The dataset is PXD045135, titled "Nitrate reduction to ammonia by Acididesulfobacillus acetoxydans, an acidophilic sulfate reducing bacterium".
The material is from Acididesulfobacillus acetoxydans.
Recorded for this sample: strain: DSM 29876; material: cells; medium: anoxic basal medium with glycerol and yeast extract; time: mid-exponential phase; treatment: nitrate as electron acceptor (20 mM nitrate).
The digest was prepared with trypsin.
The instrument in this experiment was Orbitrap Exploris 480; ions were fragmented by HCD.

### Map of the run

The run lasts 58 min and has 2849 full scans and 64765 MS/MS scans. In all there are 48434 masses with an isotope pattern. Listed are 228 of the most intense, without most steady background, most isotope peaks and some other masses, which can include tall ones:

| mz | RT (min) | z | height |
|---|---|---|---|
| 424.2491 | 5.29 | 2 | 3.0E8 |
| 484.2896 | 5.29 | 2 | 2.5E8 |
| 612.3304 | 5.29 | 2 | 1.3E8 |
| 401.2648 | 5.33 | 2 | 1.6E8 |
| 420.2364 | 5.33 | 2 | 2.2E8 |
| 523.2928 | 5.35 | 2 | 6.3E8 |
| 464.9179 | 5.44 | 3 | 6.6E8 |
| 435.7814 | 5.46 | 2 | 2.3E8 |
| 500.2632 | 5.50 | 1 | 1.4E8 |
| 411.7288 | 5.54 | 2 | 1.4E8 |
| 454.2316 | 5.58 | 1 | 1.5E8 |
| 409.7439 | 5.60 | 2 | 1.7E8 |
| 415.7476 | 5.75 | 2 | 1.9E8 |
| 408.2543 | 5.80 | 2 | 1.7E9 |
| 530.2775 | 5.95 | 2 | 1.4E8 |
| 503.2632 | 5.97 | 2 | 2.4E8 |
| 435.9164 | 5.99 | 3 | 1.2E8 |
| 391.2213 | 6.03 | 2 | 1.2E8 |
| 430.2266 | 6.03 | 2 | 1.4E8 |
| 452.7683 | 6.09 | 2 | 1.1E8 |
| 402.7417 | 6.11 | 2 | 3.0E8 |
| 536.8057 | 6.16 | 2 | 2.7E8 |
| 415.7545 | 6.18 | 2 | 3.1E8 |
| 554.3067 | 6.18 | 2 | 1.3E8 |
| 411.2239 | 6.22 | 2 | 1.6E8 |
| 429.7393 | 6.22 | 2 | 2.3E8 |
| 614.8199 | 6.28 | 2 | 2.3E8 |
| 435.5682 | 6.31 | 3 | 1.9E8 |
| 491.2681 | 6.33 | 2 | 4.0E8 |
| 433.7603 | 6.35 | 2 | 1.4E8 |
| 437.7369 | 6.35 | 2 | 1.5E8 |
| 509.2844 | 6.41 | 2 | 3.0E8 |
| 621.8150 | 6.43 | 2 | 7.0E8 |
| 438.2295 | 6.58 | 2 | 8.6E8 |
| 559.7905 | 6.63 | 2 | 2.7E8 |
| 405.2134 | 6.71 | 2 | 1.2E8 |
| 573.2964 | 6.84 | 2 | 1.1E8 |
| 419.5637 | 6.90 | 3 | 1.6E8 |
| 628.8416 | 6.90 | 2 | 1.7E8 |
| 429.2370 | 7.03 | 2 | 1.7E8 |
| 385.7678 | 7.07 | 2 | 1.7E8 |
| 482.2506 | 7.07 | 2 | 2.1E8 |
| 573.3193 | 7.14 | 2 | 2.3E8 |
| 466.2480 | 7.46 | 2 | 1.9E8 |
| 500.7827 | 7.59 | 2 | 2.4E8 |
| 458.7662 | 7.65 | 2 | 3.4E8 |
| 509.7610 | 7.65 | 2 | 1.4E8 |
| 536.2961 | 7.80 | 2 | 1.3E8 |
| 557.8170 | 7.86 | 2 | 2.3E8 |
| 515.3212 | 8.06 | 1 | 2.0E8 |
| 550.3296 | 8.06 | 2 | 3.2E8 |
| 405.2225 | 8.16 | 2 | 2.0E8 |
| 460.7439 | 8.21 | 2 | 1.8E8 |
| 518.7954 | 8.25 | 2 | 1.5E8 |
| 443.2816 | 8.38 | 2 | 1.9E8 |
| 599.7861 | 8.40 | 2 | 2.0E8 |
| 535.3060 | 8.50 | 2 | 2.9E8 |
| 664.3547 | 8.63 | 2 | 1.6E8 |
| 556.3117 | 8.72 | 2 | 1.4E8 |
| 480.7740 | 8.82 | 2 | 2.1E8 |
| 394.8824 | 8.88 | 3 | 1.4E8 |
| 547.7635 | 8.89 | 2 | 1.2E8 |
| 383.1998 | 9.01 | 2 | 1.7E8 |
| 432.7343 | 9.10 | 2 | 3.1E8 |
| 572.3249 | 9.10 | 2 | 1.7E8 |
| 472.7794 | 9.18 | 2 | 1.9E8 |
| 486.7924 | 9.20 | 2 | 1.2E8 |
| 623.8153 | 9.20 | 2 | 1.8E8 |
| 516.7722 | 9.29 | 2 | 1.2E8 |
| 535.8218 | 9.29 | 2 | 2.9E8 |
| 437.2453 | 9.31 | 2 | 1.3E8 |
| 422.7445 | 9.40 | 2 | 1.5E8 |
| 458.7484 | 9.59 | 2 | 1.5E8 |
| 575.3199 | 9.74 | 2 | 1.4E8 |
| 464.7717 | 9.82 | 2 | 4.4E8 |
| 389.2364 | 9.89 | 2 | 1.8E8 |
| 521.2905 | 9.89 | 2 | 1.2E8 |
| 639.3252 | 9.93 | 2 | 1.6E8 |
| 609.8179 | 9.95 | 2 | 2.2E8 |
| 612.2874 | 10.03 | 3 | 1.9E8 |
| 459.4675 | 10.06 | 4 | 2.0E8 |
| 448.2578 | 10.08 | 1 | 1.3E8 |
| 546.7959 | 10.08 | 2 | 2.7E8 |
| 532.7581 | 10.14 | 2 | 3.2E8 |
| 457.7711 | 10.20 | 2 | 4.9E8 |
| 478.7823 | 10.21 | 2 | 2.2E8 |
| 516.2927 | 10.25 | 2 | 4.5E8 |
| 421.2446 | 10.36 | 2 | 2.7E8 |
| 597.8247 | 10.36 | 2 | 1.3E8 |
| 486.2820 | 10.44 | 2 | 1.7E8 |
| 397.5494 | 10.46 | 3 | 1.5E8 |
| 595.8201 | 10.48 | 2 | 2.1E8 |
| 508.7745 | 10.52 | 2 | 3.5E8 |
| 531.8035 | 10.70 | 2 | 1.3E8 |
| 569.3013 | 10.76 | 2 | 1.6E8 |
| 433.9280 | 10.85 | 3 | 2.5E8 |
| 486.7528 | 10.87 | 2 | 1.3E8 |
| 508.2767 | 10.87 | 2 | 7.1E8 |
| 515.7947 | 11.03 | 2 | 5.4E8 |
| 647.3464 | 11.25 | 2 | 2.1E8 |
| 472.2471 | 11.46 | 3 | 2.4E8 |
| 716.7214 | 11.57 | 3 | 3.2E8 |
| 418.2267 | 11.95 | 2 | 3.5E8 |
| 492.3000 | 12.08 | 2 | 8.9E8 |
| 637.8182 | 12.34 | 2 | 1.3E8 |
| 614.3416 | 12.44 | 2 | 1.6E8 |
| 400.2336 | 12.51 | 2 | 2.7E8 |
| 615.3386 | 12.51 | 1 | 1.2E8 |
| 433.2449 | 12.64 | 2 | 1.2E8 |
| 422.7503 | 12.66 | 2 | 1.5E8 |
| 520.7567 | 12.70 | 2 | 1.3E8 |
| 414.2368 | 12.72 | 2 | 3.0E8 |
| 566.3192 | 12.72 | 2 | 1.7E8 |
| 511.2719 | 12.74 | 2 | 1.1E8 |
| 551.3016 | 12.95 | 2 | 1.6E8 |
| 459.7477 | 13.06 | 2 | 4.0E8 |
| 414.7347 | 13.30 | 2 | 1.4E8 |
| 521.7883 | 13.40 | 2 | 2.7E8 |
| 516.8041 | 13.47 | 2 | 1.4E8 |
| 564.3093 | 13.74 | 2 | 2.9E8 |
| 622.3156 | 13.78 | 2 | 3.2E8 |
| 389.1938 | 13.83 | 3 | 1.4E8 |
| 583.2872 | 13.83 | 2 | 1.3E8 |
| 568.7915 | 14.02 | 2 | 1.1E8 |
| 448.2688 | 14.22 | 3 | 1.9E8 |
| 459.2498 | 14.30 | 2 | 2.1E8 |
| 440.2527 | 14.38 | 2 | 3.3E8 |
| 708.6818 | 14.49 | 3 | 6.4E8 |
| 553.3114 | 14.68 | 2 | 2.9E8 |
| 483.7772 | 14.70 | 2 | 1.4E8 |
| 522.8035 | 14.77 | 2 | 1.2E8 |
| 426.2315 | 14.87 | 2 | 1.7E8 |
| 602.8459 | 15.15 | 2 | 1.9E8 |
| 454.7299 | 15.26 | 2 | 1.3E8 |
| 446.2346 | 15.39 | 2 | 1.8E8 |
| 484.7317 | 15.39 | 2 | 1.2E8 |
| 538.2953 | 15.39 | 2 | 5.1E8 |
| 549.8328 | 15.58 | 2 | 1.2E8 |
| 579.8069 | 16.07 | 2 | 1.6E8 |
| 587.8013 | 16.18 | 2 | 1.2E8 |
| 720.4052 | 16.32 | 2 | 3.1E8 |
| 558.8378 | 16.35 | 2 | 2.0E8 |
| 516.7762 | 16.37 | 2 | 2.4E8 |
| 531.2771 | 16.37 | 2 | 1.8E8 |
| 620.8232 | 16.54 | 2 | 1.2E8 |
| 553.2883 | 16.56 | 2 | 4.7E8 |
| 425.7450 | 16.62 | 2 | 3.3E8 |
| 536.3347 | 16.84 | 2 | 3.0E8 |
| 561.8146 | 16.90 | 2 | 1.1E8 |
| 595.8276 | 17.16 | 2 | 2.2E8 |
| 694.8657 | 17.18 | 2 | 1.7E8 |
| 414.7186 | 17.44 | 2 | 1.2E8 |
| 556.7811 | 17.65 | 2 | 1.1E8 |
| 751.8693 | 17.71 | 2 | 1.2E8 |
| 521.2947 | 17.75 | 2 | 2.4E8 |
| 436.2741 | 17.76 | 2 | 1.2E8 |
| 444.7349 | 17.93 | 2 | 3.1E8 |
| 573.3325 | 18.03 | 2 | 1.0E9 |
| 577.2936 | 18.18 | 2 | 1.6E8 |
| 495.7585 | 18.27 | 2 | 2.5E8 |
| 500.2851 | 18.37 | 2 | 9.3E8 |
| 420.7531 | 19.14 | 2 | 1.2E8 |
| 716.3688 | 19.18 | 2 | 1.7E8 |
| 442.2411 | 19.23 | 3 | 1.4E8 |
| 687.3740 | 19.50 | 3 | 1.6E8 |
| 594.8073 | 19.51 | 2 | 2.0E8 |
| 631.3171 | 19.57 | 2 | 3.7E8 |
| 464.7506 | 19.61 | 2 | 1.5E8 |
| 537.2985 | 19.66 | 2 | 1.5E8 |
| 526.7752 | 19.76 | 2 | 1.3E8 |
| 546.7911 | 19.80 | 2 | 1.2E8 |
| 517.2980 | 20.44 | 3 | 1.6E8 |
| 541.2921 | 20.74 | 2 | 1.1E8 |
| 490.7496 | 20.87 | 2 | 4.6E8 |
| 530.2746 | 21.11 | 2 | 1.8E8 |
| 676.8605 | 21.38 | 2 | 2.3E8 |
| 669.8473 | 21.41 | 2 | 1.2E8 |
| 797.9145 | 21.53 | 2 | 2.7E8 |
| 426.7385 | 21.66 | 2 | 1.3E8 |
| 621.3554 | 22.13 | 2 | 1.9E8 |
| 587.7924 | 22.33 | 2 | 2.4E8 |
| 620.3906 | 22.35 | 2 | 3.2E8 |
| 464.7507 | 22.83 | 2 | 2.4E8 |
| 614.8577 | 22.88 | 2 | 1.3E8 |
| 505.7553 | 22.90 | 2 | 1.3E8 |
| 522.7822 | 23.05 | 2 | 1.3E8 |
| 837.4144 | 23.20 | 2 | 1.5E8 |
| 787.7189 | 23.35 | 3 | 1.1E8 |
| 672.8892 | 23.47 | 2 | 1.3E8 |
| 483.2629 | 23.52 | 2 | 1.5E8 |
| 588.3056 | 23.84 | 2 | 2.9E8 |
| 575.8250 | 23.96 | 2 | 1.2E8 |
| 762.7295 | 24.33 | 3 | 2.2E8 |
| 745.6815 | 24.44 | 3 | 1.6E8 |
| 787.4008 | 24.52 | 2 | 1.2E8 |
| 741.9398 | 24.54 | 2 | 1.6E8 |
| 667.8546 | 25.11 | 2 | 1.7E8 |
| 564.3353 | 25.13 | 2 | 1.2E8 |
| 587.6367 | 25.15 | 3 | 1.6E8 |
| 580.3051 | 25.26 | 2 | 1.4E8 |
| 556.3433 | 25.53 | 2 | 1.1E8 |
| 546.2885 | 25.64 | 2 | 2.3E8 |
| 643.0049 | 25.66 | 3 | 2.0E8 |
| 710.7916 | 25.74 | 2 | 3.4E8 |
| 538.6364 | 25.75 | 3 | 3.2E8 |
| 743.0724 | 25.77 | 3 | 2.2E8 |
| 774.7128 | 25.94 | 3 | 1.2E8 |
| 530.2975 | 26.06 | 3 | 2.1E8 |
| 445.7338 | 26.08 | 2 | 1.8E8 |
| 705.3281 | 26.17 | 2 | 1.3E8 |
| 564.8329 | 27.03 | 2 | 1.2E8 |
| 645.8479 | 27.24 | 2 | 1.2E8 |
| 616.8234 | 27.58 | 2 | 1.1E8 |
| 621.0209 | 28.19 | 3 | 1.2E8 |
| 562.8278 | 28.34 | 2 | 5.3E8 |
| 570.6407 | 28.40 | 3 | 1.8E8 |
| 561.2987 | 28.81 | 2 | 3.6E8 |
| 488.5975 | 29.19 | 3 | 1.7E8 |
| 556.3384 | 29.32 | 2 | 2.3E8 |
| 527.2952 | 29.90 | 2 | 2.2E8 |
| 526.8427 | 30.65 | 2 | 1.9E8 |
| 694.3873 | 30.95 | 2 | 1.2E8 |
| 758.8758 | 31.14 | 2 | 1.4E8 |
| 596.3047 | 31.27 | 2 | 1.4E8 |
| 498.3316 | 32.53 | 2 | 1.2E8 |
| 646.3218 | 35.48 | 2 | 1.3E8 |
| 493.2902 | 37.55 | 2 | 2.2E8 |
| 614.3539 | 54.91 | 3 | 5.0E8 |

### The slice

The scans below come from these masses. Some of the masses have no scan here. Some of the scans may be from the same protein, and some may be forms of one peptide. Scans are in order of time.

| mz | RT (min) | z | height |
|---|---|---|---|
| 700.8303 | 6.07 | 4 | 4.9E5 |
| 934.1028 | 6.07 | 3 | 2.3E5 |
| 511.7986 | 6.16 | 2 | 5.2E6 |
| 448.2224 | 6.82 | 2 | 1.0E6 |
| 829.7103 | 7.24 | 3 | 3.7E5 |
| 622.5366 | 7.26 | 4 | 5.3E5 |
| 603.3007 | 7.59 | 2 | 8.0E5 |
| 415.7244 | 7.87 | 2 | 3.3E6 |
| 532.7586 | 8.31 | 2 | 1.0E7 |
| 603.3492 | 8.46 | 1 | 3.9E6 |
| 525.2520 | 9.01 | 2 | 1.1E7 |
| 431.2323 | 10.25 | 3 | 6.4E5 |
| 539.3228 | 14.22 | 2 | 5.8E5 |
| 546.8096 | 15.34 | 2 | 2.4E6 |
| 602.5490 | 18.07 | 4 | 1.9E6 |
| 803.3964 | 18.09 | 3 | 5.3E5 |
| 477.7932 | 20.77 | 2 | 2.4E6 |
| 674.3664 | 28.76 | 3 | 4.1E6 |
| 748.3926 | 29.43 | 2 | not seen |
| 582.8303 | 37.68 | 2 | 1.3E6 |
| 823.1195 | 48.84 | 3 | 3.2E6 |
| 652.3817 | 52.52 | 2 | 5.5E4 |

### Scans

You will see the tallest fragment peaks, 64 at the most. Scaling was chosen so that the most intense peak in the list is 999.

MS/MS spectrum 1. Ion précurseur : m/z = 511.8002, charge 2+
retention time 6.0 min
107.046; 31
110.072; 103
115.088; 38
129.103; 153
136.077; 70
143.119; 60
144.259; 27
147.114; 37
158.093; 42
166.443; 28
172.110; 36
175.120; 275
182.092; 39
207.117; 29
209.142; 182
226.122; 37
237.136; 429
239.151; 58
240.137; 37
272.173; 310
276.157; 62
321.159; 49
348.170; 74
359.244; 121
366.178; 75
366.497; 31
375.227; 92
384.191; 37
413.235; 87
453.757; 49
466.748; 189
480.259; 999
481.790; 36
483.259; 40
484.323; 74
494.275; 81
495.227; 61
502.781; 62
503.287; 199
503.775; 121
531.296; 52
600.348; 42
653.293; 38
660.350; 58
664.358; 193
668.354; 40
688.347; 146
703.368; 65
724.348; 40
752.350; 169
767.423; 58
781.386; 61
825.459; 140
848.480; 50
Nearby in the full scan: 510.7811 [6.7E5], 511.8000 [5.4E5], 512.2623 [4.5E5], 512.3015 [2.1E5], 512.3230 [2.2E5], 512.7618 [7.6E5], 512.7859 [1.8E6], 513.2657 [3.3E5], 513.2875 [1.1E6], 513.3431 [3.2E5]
Putative IDs:
#1 VRVHGDLAR 0.99
Source protein: NAD synthase (DEACI_2545, A0A8S0Y3A7)
Peak annotations:
Imm-H	110.072
y1-NH3	158.093
y1	175.120
b2-NH3	239.151
y3	359.244
y8-NH3++	453.757
parent-NH3++	503.287
y5	531.296
b6	664.358
y6	668.354
y7	767.423
b8	848.480

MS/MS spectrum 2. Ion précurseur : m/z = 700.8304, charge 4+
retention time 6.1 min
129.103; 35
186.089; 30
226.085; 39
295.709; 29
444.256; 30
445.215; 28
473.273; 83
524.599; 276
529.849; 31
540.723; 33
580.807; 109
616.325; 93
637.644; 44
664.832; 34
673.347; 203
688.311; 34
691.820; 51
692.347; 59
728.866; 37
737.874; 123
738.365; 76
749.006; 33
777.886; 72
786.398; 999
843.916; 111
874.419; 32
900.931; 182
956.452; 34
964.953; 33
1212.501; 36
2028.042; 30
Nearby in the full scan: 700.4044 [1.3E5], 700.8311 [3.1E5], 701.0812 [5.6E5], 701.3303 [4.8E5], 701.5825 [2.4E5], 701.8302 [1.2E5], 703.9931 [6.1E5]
Putative IDs:
#1 ANKNNSENQNDPENAGSEGKEERLR 0.90
Source protein: NAD synthase (DEACI_2545, A0A8S0Y3A7)
Peak annotations:
b2	186.089
y7++	444.256
y14+++	524.599
y10++	580.807
y11++	616.325
y12-NH3++	664.832
y12++	673.347
y13-H2O++	728.866
y13++	737.874
y14-NH3++	777.886
y14++	786.398
y15++	843.916
y16++	900.931
y17-NH3++	956.452
y17++	964.953
b11-NH3	1212.501

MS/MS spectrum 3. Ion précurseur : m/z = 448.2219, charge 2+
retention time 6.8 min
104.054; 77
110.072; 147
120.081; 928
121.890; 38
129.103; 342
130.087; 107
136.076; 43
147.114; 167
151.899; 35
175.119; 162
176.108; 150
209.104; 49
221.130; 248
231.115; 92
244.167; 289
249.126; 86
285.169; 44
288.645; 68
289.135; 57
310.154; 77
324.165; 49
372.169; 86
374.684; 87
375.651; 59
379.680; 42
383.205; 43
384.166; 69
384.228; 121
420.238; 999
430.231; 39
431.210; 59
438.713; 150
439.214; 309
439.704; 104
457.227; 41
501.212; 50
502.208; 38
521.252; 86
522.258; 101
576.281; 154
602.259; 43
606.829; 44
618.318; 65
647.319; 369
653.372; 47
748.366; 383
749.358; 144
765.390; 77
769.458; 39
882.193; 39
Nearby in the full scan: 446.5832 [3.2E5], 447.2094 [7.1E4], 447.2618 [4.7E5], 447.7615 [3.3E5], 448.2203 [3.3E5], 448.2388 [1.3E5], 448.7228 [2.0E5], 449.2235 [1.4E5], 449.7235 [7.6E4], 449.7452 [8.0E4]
Putative IDs:
#1 FTAHYEK 0.99
Source protein: DNA-binding domain protein (DEACI_0464, A0A8S0VWX9)
Peak annotations:
Imm-H	110.072
Imm-F	120.081
y1-H2O	129.103
y1-NH3	130.087
Imm-Y	136.076
y1	147.114
int(AH)	209.104
a2	221.130
b2-H2O	231.115
b2	249.126
y4++	288.645
int(TAH)	310.154
y5++	324.165
int(AHY)	372.169
y6++	374.684
y3	439.214
parent-NH3++	439.704
b4	457.227
int(AHYE)	501.212
y4	576.281
y5	647.319
y6	748.366

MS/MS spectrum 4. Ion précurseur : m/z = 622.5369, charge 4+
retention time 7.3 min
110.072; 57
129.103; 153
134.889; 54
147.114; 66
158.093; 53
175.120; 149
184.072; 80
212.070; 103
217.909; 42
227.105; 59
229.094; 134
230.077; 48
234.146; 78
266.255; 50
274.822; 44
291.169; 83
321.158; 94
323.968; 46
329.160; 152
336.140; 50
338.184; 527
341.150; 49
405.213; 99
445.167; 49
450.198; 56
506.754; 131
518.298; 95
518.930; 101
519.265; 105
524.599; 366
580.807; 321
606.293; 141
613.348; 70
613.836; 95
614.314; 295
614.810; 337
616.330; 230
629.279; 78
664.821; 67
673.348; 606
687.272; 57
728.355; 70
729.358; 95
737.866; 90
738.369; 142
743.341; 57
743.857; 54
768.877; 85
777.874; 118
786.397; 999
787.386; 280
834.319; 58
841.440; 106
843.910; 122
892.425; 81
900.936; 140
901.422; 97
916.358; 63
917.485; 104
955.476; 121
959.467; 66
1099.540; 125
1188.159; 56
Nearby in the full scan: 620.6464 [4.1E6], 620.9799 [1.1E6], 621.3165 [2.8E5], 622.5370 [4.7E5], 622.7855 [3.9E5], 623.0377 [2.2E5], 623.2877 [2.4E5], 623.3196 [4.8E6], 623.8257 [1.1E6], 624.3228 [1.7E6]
Against scan 2, the neutral mass is about 313.17 Da lighter. The peaks in common include that scan's y10++, y11++, y12++, y13++, y14++, y14+++, y15++ and y16++.
Putative IDs:
#1 NNSENQNDPENAGSEGKEERLR 0.90
Source protein: NAD synthase (DEACI_2545, A0A8S0Y3A7)
Peak annotations:
y1-NH3	158.093
y1	175.120
b2-NH3	212.070
int(PE)	227.105
b2	229.094
int(ND)	230.077
int(PEN)	341.150
b4	445.167
y14+++	524.599
y10++	580.807
y11++	616.330
y12++	673.348
b6	687.272
y13-NH3++	729.358
y13++	737.866
y13++ M+1	738.369
y14++	786.397
y15++	843.910
y16-NH3++	892.425
y16++	900.936
Likely also present: RGDHYVLNGSK (2+), giving y1 147.114, y2 234.146, y3 291.169, b3 329.160, y4 405.213, y5 518.298, b5 629.279, b6 728.355, b7 841.440, y8 917.485, b8 955.476, b10 1099.540

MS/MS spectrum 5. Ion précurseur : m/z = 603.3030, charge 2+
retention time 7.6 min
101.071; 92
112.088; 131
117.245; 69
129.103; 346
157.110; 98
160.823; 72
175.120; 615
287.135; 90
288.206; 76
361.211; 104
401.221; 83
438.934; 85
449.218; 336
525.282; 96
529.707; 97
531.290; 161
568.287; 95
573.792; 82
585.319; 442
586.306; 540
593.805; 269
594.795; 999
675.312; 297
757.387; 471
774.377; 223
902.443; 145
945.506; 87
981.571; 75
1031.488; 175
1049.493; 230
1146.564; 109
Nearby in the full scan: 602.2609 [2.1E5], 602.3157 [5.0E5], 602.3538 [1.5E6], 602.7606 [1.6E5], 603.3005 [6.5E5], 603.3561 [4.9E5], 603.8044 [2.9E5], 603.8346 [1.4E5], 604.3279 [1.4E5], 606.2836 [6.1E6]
Putative IDs:
#1 RYEPEVQER 0.99
Source protein: DNA-binding domain protein (DEACI_0464, A0A8S0VWX9)
Peak annotations:
Imm-Q	101.071
Imm-R-NH3	112.088
y1-H2O	157.110
y1	175.120
y2-NH3	287.135
b3	449.218
y4	531.290
b5	675.312
y6	757.387
b6	774.377
b7	902.443
b8	1031.488
y8	1049.493

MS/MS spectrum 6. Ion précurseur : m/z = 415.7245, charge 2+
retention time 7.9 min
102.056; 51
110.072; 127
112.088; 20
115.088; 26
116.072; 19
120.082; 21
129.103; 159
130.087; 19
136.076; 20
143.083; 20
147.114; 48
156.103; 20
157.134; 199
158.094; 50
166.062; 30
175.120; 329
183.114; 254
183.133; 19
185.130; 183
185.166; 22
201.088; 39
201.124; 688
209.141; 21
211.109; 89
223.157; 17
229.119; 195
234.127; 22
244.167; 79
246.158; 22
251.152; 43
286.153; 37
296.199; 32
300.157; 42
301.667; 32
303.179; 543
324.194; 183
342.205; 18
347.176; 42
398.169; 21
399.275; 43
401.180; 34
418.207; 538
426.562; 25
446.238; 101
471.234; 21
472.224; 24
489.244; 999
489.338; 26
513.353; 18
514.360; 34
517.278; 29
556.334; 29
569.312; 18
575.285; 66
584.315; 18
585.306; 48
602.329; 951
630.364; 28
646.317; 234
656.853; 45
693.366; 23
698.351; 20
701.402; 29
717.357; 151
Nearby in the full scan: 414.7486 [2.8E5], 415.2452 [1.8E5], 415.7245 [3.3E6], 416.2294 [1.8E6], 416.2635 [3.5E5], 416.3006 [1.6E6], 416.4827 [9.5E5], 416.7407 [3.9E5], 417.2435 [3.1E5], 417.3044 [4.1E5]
Putative IDs:
#1 EVLADGAR 0.99
Source protein: NAD synthase (DEACI_2545, A0A8S0Y3A7)
Peak annotations:
a1	102.056
Imm-R-NH3	112.088
int(LA-CO)	157.134
y1-NH3	158.094
y1	175.120
int(LA)	185.130
a2	201.124
b2-H2O	211.109
b2	229.119
y2	246.158
y3-NH3	286.153
int(LAD)	300.157
y6++	301.667
y3	303.179
b3-H2O	324.194
b3	342.205
y4-NH3	401.180
y4	418.207
y5-H2O	471.234
y5	489.244
y6-H2O	584.315
y6-NH3	585.306
y6	602.329
y7	701.402

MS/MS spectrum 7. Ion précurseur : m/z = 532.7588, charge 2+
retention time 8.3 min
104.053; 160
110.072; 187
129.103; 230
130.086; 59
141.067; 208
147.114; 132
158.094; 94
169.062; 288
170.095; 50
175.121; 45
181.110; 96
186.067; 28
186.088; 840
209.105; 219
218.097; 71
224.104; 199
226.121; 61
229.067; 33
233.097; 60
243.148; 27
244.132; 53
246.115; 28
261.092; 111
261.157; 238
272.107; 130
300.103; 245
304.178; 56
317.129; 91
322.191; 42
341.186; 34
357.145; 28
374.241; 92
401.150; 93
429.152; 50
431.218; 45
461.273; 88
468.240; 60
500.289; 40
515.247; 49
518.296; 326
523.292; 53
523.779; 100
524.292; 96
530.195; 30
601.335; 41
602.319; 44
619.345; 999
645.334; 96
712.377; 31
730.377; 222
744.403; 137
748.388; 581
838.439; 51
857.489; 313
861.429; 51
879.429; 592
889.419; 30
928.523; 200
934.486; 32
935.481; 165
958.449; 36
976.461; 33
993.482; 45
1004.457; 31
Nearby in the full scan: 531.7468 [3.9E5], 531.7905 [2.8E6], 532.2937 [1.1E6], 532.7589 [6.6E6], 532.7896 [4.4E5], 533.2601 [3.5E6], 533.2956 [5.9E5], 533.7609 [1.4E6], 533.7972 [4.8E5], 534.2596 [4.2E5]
Putative IDs:
#1 ANMETGSLNK 0.99
Source protein: Aspartate ammonia-lyase (DEACI_0064, A0A8S0WDQ2)
Peak annotations:
Imm-M	104.053
y1-H2O	129.103
y1-NH3	130.086
y1	147.114
a2	158.094
b2-NH3	169.062
b2	186.088
int(ME-CO)	233.097
y2-H2O	243.148
y2-NH3	244.132
int(ME)	261.092
y2	261.157
b3-NH3	300.103
b3	317.129
y3	374.241
y8-H2O++	431.218
y4	461.273
y5-H2O	500.289
y5	518.296
b5-NH3	530.195
y6-H2O	601.335
y6-NH3	602.319
y6	619.345
y7-H2O	730.377
y7	748.388
y8	879.429

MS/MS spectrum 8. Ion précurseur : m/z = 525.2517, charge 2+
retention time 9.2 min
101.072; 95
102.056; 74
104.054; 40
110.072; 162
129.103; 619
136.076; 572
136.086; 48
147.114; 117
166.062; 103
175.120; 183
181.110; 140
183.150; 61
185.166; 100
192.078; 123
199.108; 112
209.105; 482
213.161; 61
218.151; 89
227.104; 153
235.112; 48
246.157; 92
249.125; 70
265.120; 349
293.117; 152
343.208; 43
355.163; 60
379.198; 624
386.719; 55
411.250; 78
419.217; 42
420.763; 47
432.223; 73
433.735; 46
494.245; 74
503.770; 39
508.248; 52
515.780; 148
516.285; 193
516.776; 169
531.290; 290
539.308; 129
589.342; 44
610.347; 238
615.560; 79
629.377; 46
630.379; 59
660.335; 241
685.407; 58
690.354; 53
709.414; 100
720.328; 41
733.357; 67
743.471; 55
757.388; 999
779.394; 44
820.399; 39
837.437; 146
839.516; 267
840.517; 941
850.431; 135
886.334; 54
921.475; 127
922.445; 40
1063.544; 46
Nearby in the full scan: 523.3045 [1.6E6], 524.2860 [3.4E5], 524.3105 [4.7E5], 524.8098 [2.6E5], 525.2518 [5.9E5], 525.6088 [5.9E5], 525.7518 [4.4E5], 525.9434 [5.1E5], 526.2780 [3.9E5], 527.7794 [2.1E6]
Against scan 5, the neutral mass is about 156.10 Da lighter. The peaks in common include that scan's y1, y4 and y6. Shifted by that mass: that scan's b3 to 293.117 (b2 here).
Putative IDs:
#1 YEPEVQER 0.99
Source protein: DNA-binding domain protein (DEACI_0464, A0A8S0VWX9)
Peak annotations:
Imm-Q	101.072
Imm-E	102.056
Imm-Y	136.076
y1	175.120
a2	265.120
b2	293.117
y6++	379.198
y3	432.223
y4	531.290
y5	660.335
y6	757.388
Likely also present: KAAFDAEVAK (2+), giving y1 147.114, y2 218.151, b7 733.357, y7 779.394, y8 850.431, y9 921.475

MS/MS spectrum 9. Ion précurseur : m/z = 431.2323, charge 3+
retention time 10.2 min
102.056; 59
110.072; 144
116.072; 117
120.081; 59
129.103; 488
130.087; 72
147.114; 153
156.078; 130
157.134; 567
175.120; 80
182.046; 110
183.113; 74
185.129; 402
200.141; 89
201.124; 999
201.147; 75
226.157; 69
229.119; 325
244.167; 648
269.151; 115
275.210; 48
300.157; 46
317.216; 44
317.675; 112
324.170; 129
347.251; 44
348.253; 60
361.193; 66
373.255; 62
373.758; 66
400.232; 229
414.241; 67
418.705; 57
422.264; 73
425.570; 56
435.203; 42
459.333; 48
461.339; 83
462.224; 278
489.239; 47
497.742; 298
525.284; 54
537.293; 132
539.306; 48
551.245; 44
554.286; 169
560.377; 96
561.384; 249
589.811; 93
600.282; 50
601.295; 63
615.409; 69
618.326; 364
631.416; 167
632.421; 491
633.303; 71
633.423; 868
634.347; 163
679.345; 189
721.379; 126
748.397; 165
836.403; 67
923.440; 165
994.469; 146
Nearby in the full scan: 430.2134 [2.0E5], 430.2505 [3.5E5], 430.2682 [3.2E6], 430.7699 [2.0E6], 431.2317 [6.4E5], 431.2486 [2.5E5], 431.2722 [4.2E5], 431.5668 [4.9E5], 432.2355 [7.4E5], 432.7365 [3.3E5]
Putative IDs:
#1 LALASDSPHGPAR 0.99
Source protein: Mechanosensitive ion channel (DEACI_0159, A0A8S0VVI0)
Peak annotations:
Imm-H	110.072
a2	157.134
y1	175.120
b2	185.129
y5++	269.151
y6++	317.675
y7++	361.193
y4	400.232
y8++	418.705
y9++	462.224
y10++	497.742
y5	537.293
y11++	554.286
y6	634.347
y7	721.379
y8	836.403
y9	923.440
y10	994.469
Likely also present: DLATLAKK (2+), giving y1 147.114, b2 229.119, y2 275.210, b3 300.157, y4 459.333, y5 560.377, y6 631.416

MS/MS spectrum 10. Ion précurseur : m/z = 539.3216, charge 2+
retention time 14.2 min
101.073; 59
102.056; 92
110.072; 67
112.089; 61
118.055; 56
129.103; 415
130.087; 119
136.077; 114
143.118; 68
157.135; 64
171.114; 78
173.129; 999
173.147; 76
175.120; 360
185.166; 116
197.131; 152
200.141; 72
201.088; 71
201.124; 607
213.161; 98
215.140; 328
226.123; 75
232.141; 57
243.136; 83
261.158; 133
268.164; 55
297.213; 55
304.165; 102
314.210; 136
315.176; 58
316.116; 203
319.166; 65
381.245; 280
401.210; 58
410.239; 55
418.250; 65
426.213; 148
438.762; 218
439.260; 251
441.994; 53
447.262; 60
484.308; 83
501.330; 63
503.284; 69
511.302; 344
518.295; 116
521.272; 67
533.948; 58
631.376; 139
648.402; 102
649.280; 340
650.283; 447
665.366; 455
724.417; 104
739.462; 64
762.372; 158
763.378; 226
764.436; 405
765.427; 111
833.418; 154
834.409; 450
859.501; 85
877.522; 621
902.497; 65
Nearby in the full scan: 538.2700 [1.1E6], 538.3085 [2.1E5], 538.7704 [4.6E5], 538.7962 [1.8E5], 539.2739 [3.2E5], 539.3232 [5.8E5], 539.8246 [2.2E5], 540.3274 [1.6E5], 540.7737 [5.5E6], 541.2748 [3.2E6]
Putative IDs:
#1 TVLVFAKGDK 0.99
Source protein: Large ribosomal subunit protein uL1 (rplA, A0A8S0X3I8)
Peak annotations:
y1-H2O	129.103
y1-NH3	130.087
a2	173.129
b2	201.124
b3	314.210
y3	319.166
y8++	439.260
y4	447.262
y5	518.295
b6	631.376
y6	665.366
y7	764.436
y8-H2O	859.501
y8	877.522

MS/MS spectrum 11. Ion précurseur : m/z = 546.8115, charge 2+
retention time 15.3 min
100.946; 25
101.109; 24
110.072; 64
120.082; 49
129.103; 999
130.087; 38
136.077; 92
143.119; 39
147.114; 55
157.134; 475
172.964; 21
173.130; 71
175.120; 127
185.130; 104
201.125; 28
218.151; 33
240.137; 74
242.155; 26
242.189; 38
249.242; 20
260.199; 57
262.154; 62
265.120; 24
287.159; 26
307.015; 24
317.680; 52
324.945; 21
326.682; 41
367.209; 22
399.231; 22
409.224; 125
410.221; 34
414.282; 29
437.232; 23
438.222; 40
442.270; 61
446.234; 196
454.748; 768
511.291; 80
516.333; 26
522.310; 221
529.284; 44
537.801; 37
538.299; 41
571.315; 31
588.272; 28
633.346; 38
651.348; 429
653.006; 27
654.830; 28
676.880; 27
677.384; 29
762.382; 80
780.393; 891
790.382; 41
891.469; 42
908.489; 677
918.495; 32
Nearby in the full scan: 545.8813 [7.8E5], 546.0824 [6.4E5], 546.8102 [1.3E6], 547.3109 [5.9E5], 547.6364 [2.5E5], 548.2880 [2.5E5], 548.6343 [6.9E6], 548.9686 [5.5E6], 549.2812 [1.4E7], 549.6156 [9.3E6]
Putative IDs:
#1 AIKEEIFSR 0.99
Source protein: 2-dehydro-3-deoxy-phosphogluconate aldolase (DEACI_3294, A0A8S0Y402)
Peak annotations:
Imm-K	101.109
Imm-F	120.082
a2	157.134
y1	175.120
b2	185.130
int(IK)	242.189
y2	262.154
y3	409.224
b4	442.270
y7-NH3++	446.234
y7++	454.748
y8++	511.291
y4	522.310
parent-H2O++	537.801
parent-NH3++	538.299
b5	571.315
y5-H2O	633.346
y5	651.348
y6-H2O	762.382
y6	780.393
y7-NH3	891.469
y7	908.489
b8	918.495

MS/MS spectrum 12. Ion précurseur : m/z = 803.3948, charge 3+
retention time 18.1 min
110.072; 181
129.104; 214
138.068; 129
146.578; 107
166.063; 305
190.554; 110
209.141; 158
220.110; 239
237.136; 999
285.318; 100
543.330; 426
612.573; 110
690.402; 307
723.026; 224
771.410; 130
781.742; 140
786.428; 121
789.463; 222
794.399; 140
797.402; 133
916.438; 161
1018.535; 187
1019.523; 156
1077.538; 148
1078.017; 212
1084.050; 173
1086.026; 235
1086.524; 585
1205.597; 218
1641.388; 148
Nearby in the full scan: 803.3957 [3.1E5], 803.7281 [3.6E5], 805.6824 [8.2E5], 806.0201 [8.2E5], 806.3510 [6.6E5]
Putative IDs:
#1 VHPNSHVNMGQSTNDVFPTAVR as its M+1 isotope 0.35
#2 VHPN(+0.98)SHVNMGQSTNDVFPTAVR 0.05
#3 VHPNSHVNMGQSTN(+0.98)DVFPTAVR 0.05
#4 VHPNSHVN(+0.98)MGQSTNDVFPTAVR 0.05
Either deamidation, or the instrument picked a heavier isotope.
Source protein: Aspartate ammonia-lyase (DEACI_0064, A0A8S0WDQ2), if the peptide is right
Peak annotations, taking the likeliest candidate:
Imm-H	110.072
a2	209.141
b2	237.136
y5	543.330
y6	690.402
y7	789.463
parent-NH3+++	797.402
y9	1018.535
y20++	1086.026
y20++ M+1	1086.524

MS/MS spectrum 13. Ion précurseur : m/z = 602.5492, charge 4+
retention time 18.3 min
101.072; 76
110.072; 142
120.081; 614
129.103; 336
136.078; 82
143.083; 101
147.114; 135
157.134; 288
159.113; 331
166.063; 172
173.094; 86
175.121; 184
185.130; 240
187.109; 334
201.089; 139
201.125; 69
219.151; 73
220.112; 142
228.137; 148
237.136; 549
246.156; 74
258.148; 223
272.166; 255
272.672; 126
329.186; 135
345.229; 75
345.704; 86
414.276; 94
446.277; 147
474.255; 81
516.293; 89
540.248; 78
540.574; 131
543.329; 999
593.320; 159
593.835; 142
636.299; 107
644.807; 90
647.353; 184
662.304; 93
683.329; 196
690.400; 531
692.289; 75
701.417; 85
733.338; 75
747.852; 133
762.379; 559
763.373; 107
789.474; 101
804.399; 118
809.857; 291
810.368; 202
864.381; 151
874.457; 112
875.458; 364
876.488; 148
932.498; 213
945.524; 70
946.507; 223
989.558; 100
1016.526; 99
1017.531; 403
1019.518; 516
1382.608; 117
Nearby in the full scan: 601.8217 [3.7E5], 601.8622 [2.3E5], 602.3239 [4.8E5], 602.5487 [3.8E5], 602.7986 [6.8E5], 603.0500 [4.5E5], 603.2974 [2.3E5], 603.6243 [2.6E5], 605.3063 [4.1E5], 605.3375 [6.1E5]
Putative IDs:
#1 VHPNSHVNMGQSTNDVFPTAVR 0.90
Source protein: Aspartate ammonia-lyase (DEACI_0064, A0A8S0WDQ2)
Peak annotations:
Imm-Q	101.072
Imm-H	110.072
Imm-F	120.081
y1	175.121
b2	237.136
y5++	272.166
y3	345.229
y6++	345.704
y4	446.277
b15+++	540.248
y5	543.329
b12-NH3++	636.299
b12++	644.807
y6	690.400
y7	789.474
b15++	809.857
y15-NH3++	810.368
Likely also present: ALSGIDSLQSGR (2+), giving b2 185.130, b4 329.186, y6 647.353, y7 762.379, y10 1019.518

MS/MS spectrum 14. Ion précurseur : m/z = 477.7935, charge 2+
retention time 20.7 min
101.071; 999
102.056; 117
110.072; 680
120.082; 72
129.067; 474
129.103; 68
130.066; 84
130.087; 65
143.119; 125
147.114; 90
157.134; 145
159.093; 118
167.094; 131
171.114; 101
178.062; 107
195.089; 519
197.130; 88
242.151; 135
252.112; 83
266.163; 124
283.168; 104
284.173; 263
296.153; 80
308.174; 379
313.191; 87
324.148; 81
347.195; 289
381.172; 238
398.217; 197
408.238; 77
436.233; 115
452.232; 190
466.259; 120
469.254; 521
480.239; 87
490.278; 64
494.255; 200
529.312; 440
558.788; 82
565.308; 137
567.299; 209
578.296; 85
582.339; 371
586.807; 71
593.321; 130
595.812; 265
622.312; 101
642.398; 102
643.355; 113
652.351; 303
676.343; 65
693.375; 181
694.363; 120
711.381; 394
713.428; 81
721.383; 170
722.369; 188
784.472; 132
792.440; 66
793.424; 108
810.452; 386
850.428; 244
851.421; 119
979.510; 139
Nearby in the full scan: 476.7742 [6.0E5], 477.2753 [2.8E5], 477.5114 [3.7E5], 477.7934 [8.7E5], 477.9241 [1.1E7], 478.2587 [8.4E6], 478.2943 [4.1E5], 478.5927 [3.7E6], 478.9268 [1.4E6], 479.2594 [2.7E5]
Putative IDs:
#1 GLAALPGVTR 0.90
Source protein: Molybdopterin molybdenumtransferase (DEACI_1572, A0A8S0W7M0)
Peak annotations:
a2	143.119
b2	171.114
b3	242.151
b4	313.191
y5	529.312
y6	642.398
y7	713.428
y8	784.472
Likely also present: GALGHWVEIANHK (3+), giving b2 129.067, y1 147.114, y2 284.173, y3 398.217, b5 436.233, y4 469.254, y5 582.339, b6 622.312, y6 711.381, b7 721.383, y7 810.452, b8 850.428

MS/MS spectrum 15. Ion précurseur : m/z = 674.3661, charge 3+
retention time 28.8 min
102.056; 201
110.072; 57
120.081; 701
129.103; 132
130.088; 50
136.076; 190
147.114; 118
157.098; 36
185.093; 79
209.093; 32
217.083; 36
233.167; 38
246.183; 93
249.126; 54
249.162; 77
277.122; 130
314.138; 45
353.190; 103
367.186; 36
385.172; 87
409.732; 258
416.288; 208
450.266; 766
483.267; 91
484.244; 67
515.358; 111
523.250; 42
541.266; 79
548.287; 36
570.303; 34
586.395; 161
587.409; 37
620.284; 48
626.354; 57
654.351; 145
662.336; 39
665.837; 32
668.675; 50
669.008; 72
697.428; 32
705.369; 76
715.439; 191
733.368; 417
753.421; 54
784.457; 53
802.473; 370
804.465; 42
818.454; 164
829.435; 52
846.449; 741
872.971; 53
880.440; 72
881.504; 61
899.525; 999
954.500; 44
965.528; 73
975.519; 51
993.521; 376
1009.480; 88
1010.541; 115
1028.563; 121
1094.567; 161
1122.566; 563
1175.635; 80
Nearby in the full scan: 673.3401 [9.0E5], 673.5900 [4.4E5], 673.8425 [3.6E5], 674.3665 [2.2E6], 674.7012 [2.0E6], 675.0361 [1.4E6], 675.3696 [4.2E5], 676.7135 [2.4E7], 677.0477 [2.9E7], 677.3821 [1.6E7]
Putative IDs:
#1 LYDRNALFEPSEAVGIVK 0.99
Source protein: Large ribosomal subunit protein uL1 (rplA, A0A8S0X3I8)
Peak annotations:
Imm-E	102.056
Imm-F	120.081
y1-H2O	129.103
y1-NH3	130.088
Imm-Y	136.076
y1	147.114
int(VG)	157.098
int(PS)	185.093
int(SE)	217.083
y2	246.183
int(FE-CO)	249.126
a2	249.162
int(FE)	277.122
int(EPS)	314.138
b6++	367.186
int(PSEA)	385.172
y4	416.288
y9++	450.266
int(PSEAV)	484.244
y5	515.358
int(PSEAVG)	541.266
b4	548.287
y6	586.395
b5	662.336
y7-H2O	697.428
a6	705.369
y7	715.439
b6	733.368
y8-H2O	784.457
y8	802.473
a7	818.454
b7	846.449
y16++	872.971
y9	899.525
y17++	954.500
a8	965.528
b8-H2O	975.519
b8	993.521
y10	1028.563
a9	1094.567
b9	1122.566
y11	1175.635

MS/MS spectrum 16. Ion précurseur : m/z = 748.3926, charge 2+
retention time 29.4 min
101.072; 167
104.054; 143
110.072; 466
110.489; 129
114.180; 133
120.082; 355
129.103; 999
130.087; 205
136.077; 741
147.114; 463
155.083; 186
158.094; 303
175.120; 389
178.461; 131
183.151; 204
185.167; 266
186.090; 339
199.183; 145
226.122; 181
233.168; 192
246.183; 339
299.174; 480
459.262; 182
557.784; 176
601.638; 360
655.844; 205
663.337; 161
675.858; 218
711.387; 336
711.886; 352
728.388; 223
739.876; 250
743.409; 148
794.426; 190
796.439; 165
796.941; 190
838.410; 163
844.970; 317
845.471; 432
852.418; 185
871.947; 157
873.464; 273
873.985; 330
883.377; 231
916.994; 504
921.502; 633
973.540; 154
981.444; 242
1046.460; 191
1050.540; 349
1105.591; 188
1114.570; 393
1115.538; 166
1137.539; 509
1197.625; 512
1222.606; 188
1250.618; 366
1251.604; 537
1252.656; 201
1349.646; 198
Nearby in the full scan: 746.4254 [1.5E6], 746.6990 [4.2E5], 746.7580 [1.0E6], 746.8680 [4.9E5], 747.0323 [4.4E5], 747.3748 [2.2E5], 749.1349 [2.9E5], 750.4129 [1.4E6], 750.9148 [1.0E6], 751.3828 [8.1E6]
Putative IDs:
#1 NALFEPSEAVGIVK with a sodium ion in place of a proton (+21.982 Da); the site is not settled 0.90
Source protein: Large ribosomal subunit protein uL1 (rplA, A0A8S0X3I8)
Peak annotations:
Imm-F	120.082
y1-H2O	129.103
y1-NH3	130.087
y1	147.114
a2	158.094
b2	186.090
y2	246.183
b3	299.174
y12++	655.844
parent-NH3++	739.876
y9	921.502
b9	981.444
y10	1050.540
b11	1137.539
y11	1197.625
b12	1250.618
b13	1349.646

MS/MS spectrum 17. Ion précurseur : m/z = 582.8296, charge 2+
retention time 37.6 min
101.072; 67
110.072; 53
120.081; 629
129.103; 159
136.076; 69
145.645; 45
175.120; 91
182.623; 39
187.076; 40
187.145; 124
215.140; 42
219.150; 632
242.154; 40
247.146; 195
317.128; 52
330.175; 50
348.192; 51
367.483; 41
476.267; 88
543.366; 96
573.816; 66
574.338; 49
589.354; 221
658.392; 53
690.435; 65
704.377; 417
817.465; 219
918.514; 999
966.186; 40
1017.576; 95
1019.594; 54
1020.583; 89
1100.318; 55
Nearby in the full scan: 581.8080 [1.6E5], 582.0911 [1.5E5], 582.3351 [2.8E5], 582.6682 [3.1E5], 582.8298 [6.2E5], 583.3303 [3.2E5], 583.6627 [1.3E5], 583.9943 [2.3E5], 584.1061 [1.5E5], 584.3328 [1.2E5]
Putative IDs:
#1 FVTLDLMGLR 0.99
Source protein: NAD synthase (DEACI_2545, A0A8S0Y3A7)
Peak annotations:
Imm-F	120.081
y1	175.120
int(TL-CO)	187.145
int(TL)	215.140
a2	219.150
b2	247.146
b3	348.192
y4	476.267
parent-H2O++	573.816
y5	589.354
y6	704.377
y7	817.465
y8	918.514
y9	1017.576
Likely also present: GMQIPAKTDLFALLAR (3+), giving b3 317.128, y5 543.366, y6 690.435, y9 1019.594

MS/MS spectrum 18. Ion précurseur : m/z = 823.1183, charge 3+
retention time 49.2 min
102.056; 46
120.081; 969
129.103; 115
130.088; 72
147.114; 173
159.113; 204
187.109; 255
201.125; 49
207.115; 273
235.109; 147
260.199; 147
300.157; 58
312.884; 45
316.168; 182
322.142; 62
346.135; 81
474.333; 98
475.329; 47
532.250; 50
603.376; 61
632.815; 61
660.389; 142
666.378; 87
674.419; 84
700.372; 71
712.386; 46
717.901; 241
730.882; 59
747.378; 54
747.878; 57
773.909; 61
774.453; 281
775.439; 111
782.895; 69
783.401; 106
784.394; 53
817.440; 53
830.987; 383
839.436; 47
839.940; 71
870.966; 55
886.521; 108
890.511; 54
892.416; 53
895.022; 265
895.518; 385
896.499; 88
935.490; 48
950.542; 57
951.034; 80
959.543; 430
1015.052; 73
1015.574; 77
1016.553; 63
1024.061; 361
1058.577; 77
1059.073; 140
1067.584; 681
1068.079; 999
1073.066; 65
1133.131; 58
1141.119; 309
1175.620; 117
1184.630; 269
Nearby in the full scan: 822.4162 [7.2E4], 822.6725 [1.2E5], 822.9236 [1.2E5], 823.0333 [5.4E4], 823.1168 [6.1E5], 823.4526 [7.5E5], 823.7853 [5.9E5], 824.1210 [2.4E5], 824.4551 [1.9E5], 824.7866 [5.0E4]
Putative IDs:
#1 VSFSEEQLLDNYRVLAETLIK 0.99
Source protein: Large ribosomal subunit protein uL1 (rplA, A0A8S0X3I8)
Peak annotations:
Imm-E	102.056
Imm-F	120.081
y1-H2O	129.103
y1-NH3	130.088
y1	147.114
a2	159.113
b2	187.109
int(SF-CO)	207.115
int(SF)	235.109
y2	260.199
b3-H2O	316.168
int(SFS)	322.142
y4	474.333
b5-H2O	532.250
y5	603.376
y11++	660.389
y6	674.419
y12++	717.901
y13++	774.453
parent-NH3+++	817.440
y14++	830.987
y15-NH3++	886.521
y15++	895.022
y15++ M+1	895.518
y16-H2O++	950.542
y16-NH3++	951.034
y16++	959.543
y17-H2O++	1015.052
y17++	1024.061
y18-H2O++	1058.577
y18-NH3++	1059.073
y18++	1067.584
y18++ M+1	1068.079
y19++	1141.119
y20-H2O++	1175.620
y20++	1184.630

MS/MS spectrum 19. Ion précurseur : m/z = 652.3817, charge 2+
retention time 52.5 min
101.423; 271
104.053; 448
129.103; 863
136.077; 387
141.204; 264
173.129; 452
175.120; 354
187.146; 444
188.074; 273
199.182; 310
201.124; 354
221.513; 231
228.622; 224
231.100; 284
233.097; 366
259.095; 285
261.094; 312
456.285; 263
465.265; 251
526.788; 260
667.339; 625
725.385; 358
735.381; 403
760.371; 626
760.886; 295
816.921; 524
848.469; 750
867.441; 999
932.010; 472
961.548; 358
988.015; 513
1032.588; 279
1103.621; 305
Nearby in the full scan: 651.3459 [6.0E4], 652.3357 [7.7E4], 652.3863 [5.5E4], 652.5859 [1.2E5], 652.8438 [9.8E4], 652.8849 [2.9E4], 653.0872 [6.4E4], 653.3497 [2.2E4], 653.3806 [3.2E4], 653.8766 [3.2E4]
Putative IDs:
#1 SLAALLQDLGFR 0.90
Source protein: NAD synthase (DEACI_2545, A0A8S0Y3A7)
Peak annotations:
a2	173.129
y1	175.120
b2	201.124
b5	456.285
y6	735.381
y7	848.469
y8	961.548
y9	1032.588
y10	1103.621

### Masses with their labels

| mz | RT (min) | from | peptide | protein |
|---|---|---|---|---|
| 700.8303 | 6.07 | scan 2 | ANKNNSENQNDPENAGSEGKEERLR | NAD synthase (A0A8S0Y3A7) |
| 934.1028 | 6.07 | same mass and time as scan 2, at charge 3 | ANKNNSENQNDPENAGSEGKEERLR | NAD synthase (A0A8S0Y3A7) |
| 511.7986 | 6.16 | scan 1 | VRVHGDLAR | NAD synthase (A0A8S0Y3A7) |
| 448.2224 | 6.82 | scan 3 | FTAHYEK | DNA-binding domain protein (A0A8S0VWX9) |
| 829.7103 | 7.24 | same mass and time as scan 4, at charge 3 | NNSENQNDPENAGSEGKEERLR | NAD synthase (A0A8S0Y3A7) |
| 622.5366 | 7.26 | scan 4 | NNSENQNDPENAGSEGKEERLR | NAD synthase (A0A8S0Y3A7) |
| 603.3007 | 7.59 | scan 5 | RYEPEVQER | DNA-binding domain protein (A0A8S0VWX9) |
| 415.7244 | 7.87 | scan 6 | EVLADGAR | NAD synthase (A0A8S0Y3A7) |
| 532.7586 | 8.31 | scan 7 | ANMETGSLNK | Aspartate ammonia-lyase (A0A8S0WDQ2) |
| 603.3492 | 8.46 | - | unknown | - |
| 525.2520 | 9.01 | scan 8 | YEPEVQER | DNA-binding domain protein (A0A8S0VWX9) |
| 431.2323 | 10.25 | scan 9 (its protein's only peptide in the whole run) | LALASDSPHGPAR | Mechanosensitive ion channel (A0A8S0VVI0) (rests on one peptide) |
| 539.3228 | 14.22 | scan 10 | TVLVFAKGDK | rplA |
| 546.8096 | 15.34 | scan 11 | AIKEEIFSR | 2-dehydro-3-deoxy-phosphogluconate aldolase (A0A8S0Y402) |
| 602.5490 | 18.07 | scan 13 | VHPNSHVNMGQSTNDVFPTAVR | Aspartate ammonia-lyase (A0A8S0WDQ2) |
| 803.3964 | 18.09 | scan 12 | VHPNSHVNMGQSTNDVFPTAVR as its M+1 isotope (only a guess) | Aspartate ammonia-lyase (A0A8S0WDQ2), if the peptide is right |
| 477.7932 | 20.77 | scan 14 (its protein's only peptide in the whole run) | GLAALPGVTR | Molybdopterin molybdenumtransferase (A0A8S0W7M0) (rests on one peptide) |
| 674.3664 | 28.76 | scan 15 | LYDRNALFEPSEAVGIVK | rplA |
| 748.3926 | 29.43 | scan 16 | NALFEPSEAVGIVK with a sodium ion in place of a proton (+21.982 Da) (unlocalised) | rplA |
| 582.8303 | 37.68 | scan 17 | FVTLDLMGLR | NAD synthase (A0A8S0Y3A7) |
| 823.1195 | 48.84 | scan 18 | VSFSEEQLLDNYRVLAETLIK | rplA |
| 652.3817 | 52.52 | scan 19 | SLAALLQDLGFR | NAD synthase (A0A8S0Y3A7) |

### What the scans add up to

- Scans 1, 2, 4, 6, 17 and 19: 6 peptides of NAD synthase (DEACI_2545, A0A8S0Y3A7). These scans cover residues 2-26, 54-61, 226-234 and 251-272 of its 283 residues.
- Scans 3, 5 and 8: 3 peptides of DNA-binding domain protein (DEACI_0464, A0A8S0VWX9). These scans cover residues 134-142 and 229-235 of its 256 residues.
- Scans 7 and 13: 2 peptides of Aspartate ammonia-lyase (DEACI_0064, A0A8S0WDQ2). These scans cover residues 55-64 and 125-146 of its 468 residues. Scan 12 may belong here too.
- Scans 10, 15, 16 and 18: 4 peptides of Large ribosomal subunit protein uL1 (rplA, A0A8S0X3I8). These scans cover residues 14-31, 74-83 and 178-198 of its 230 residues.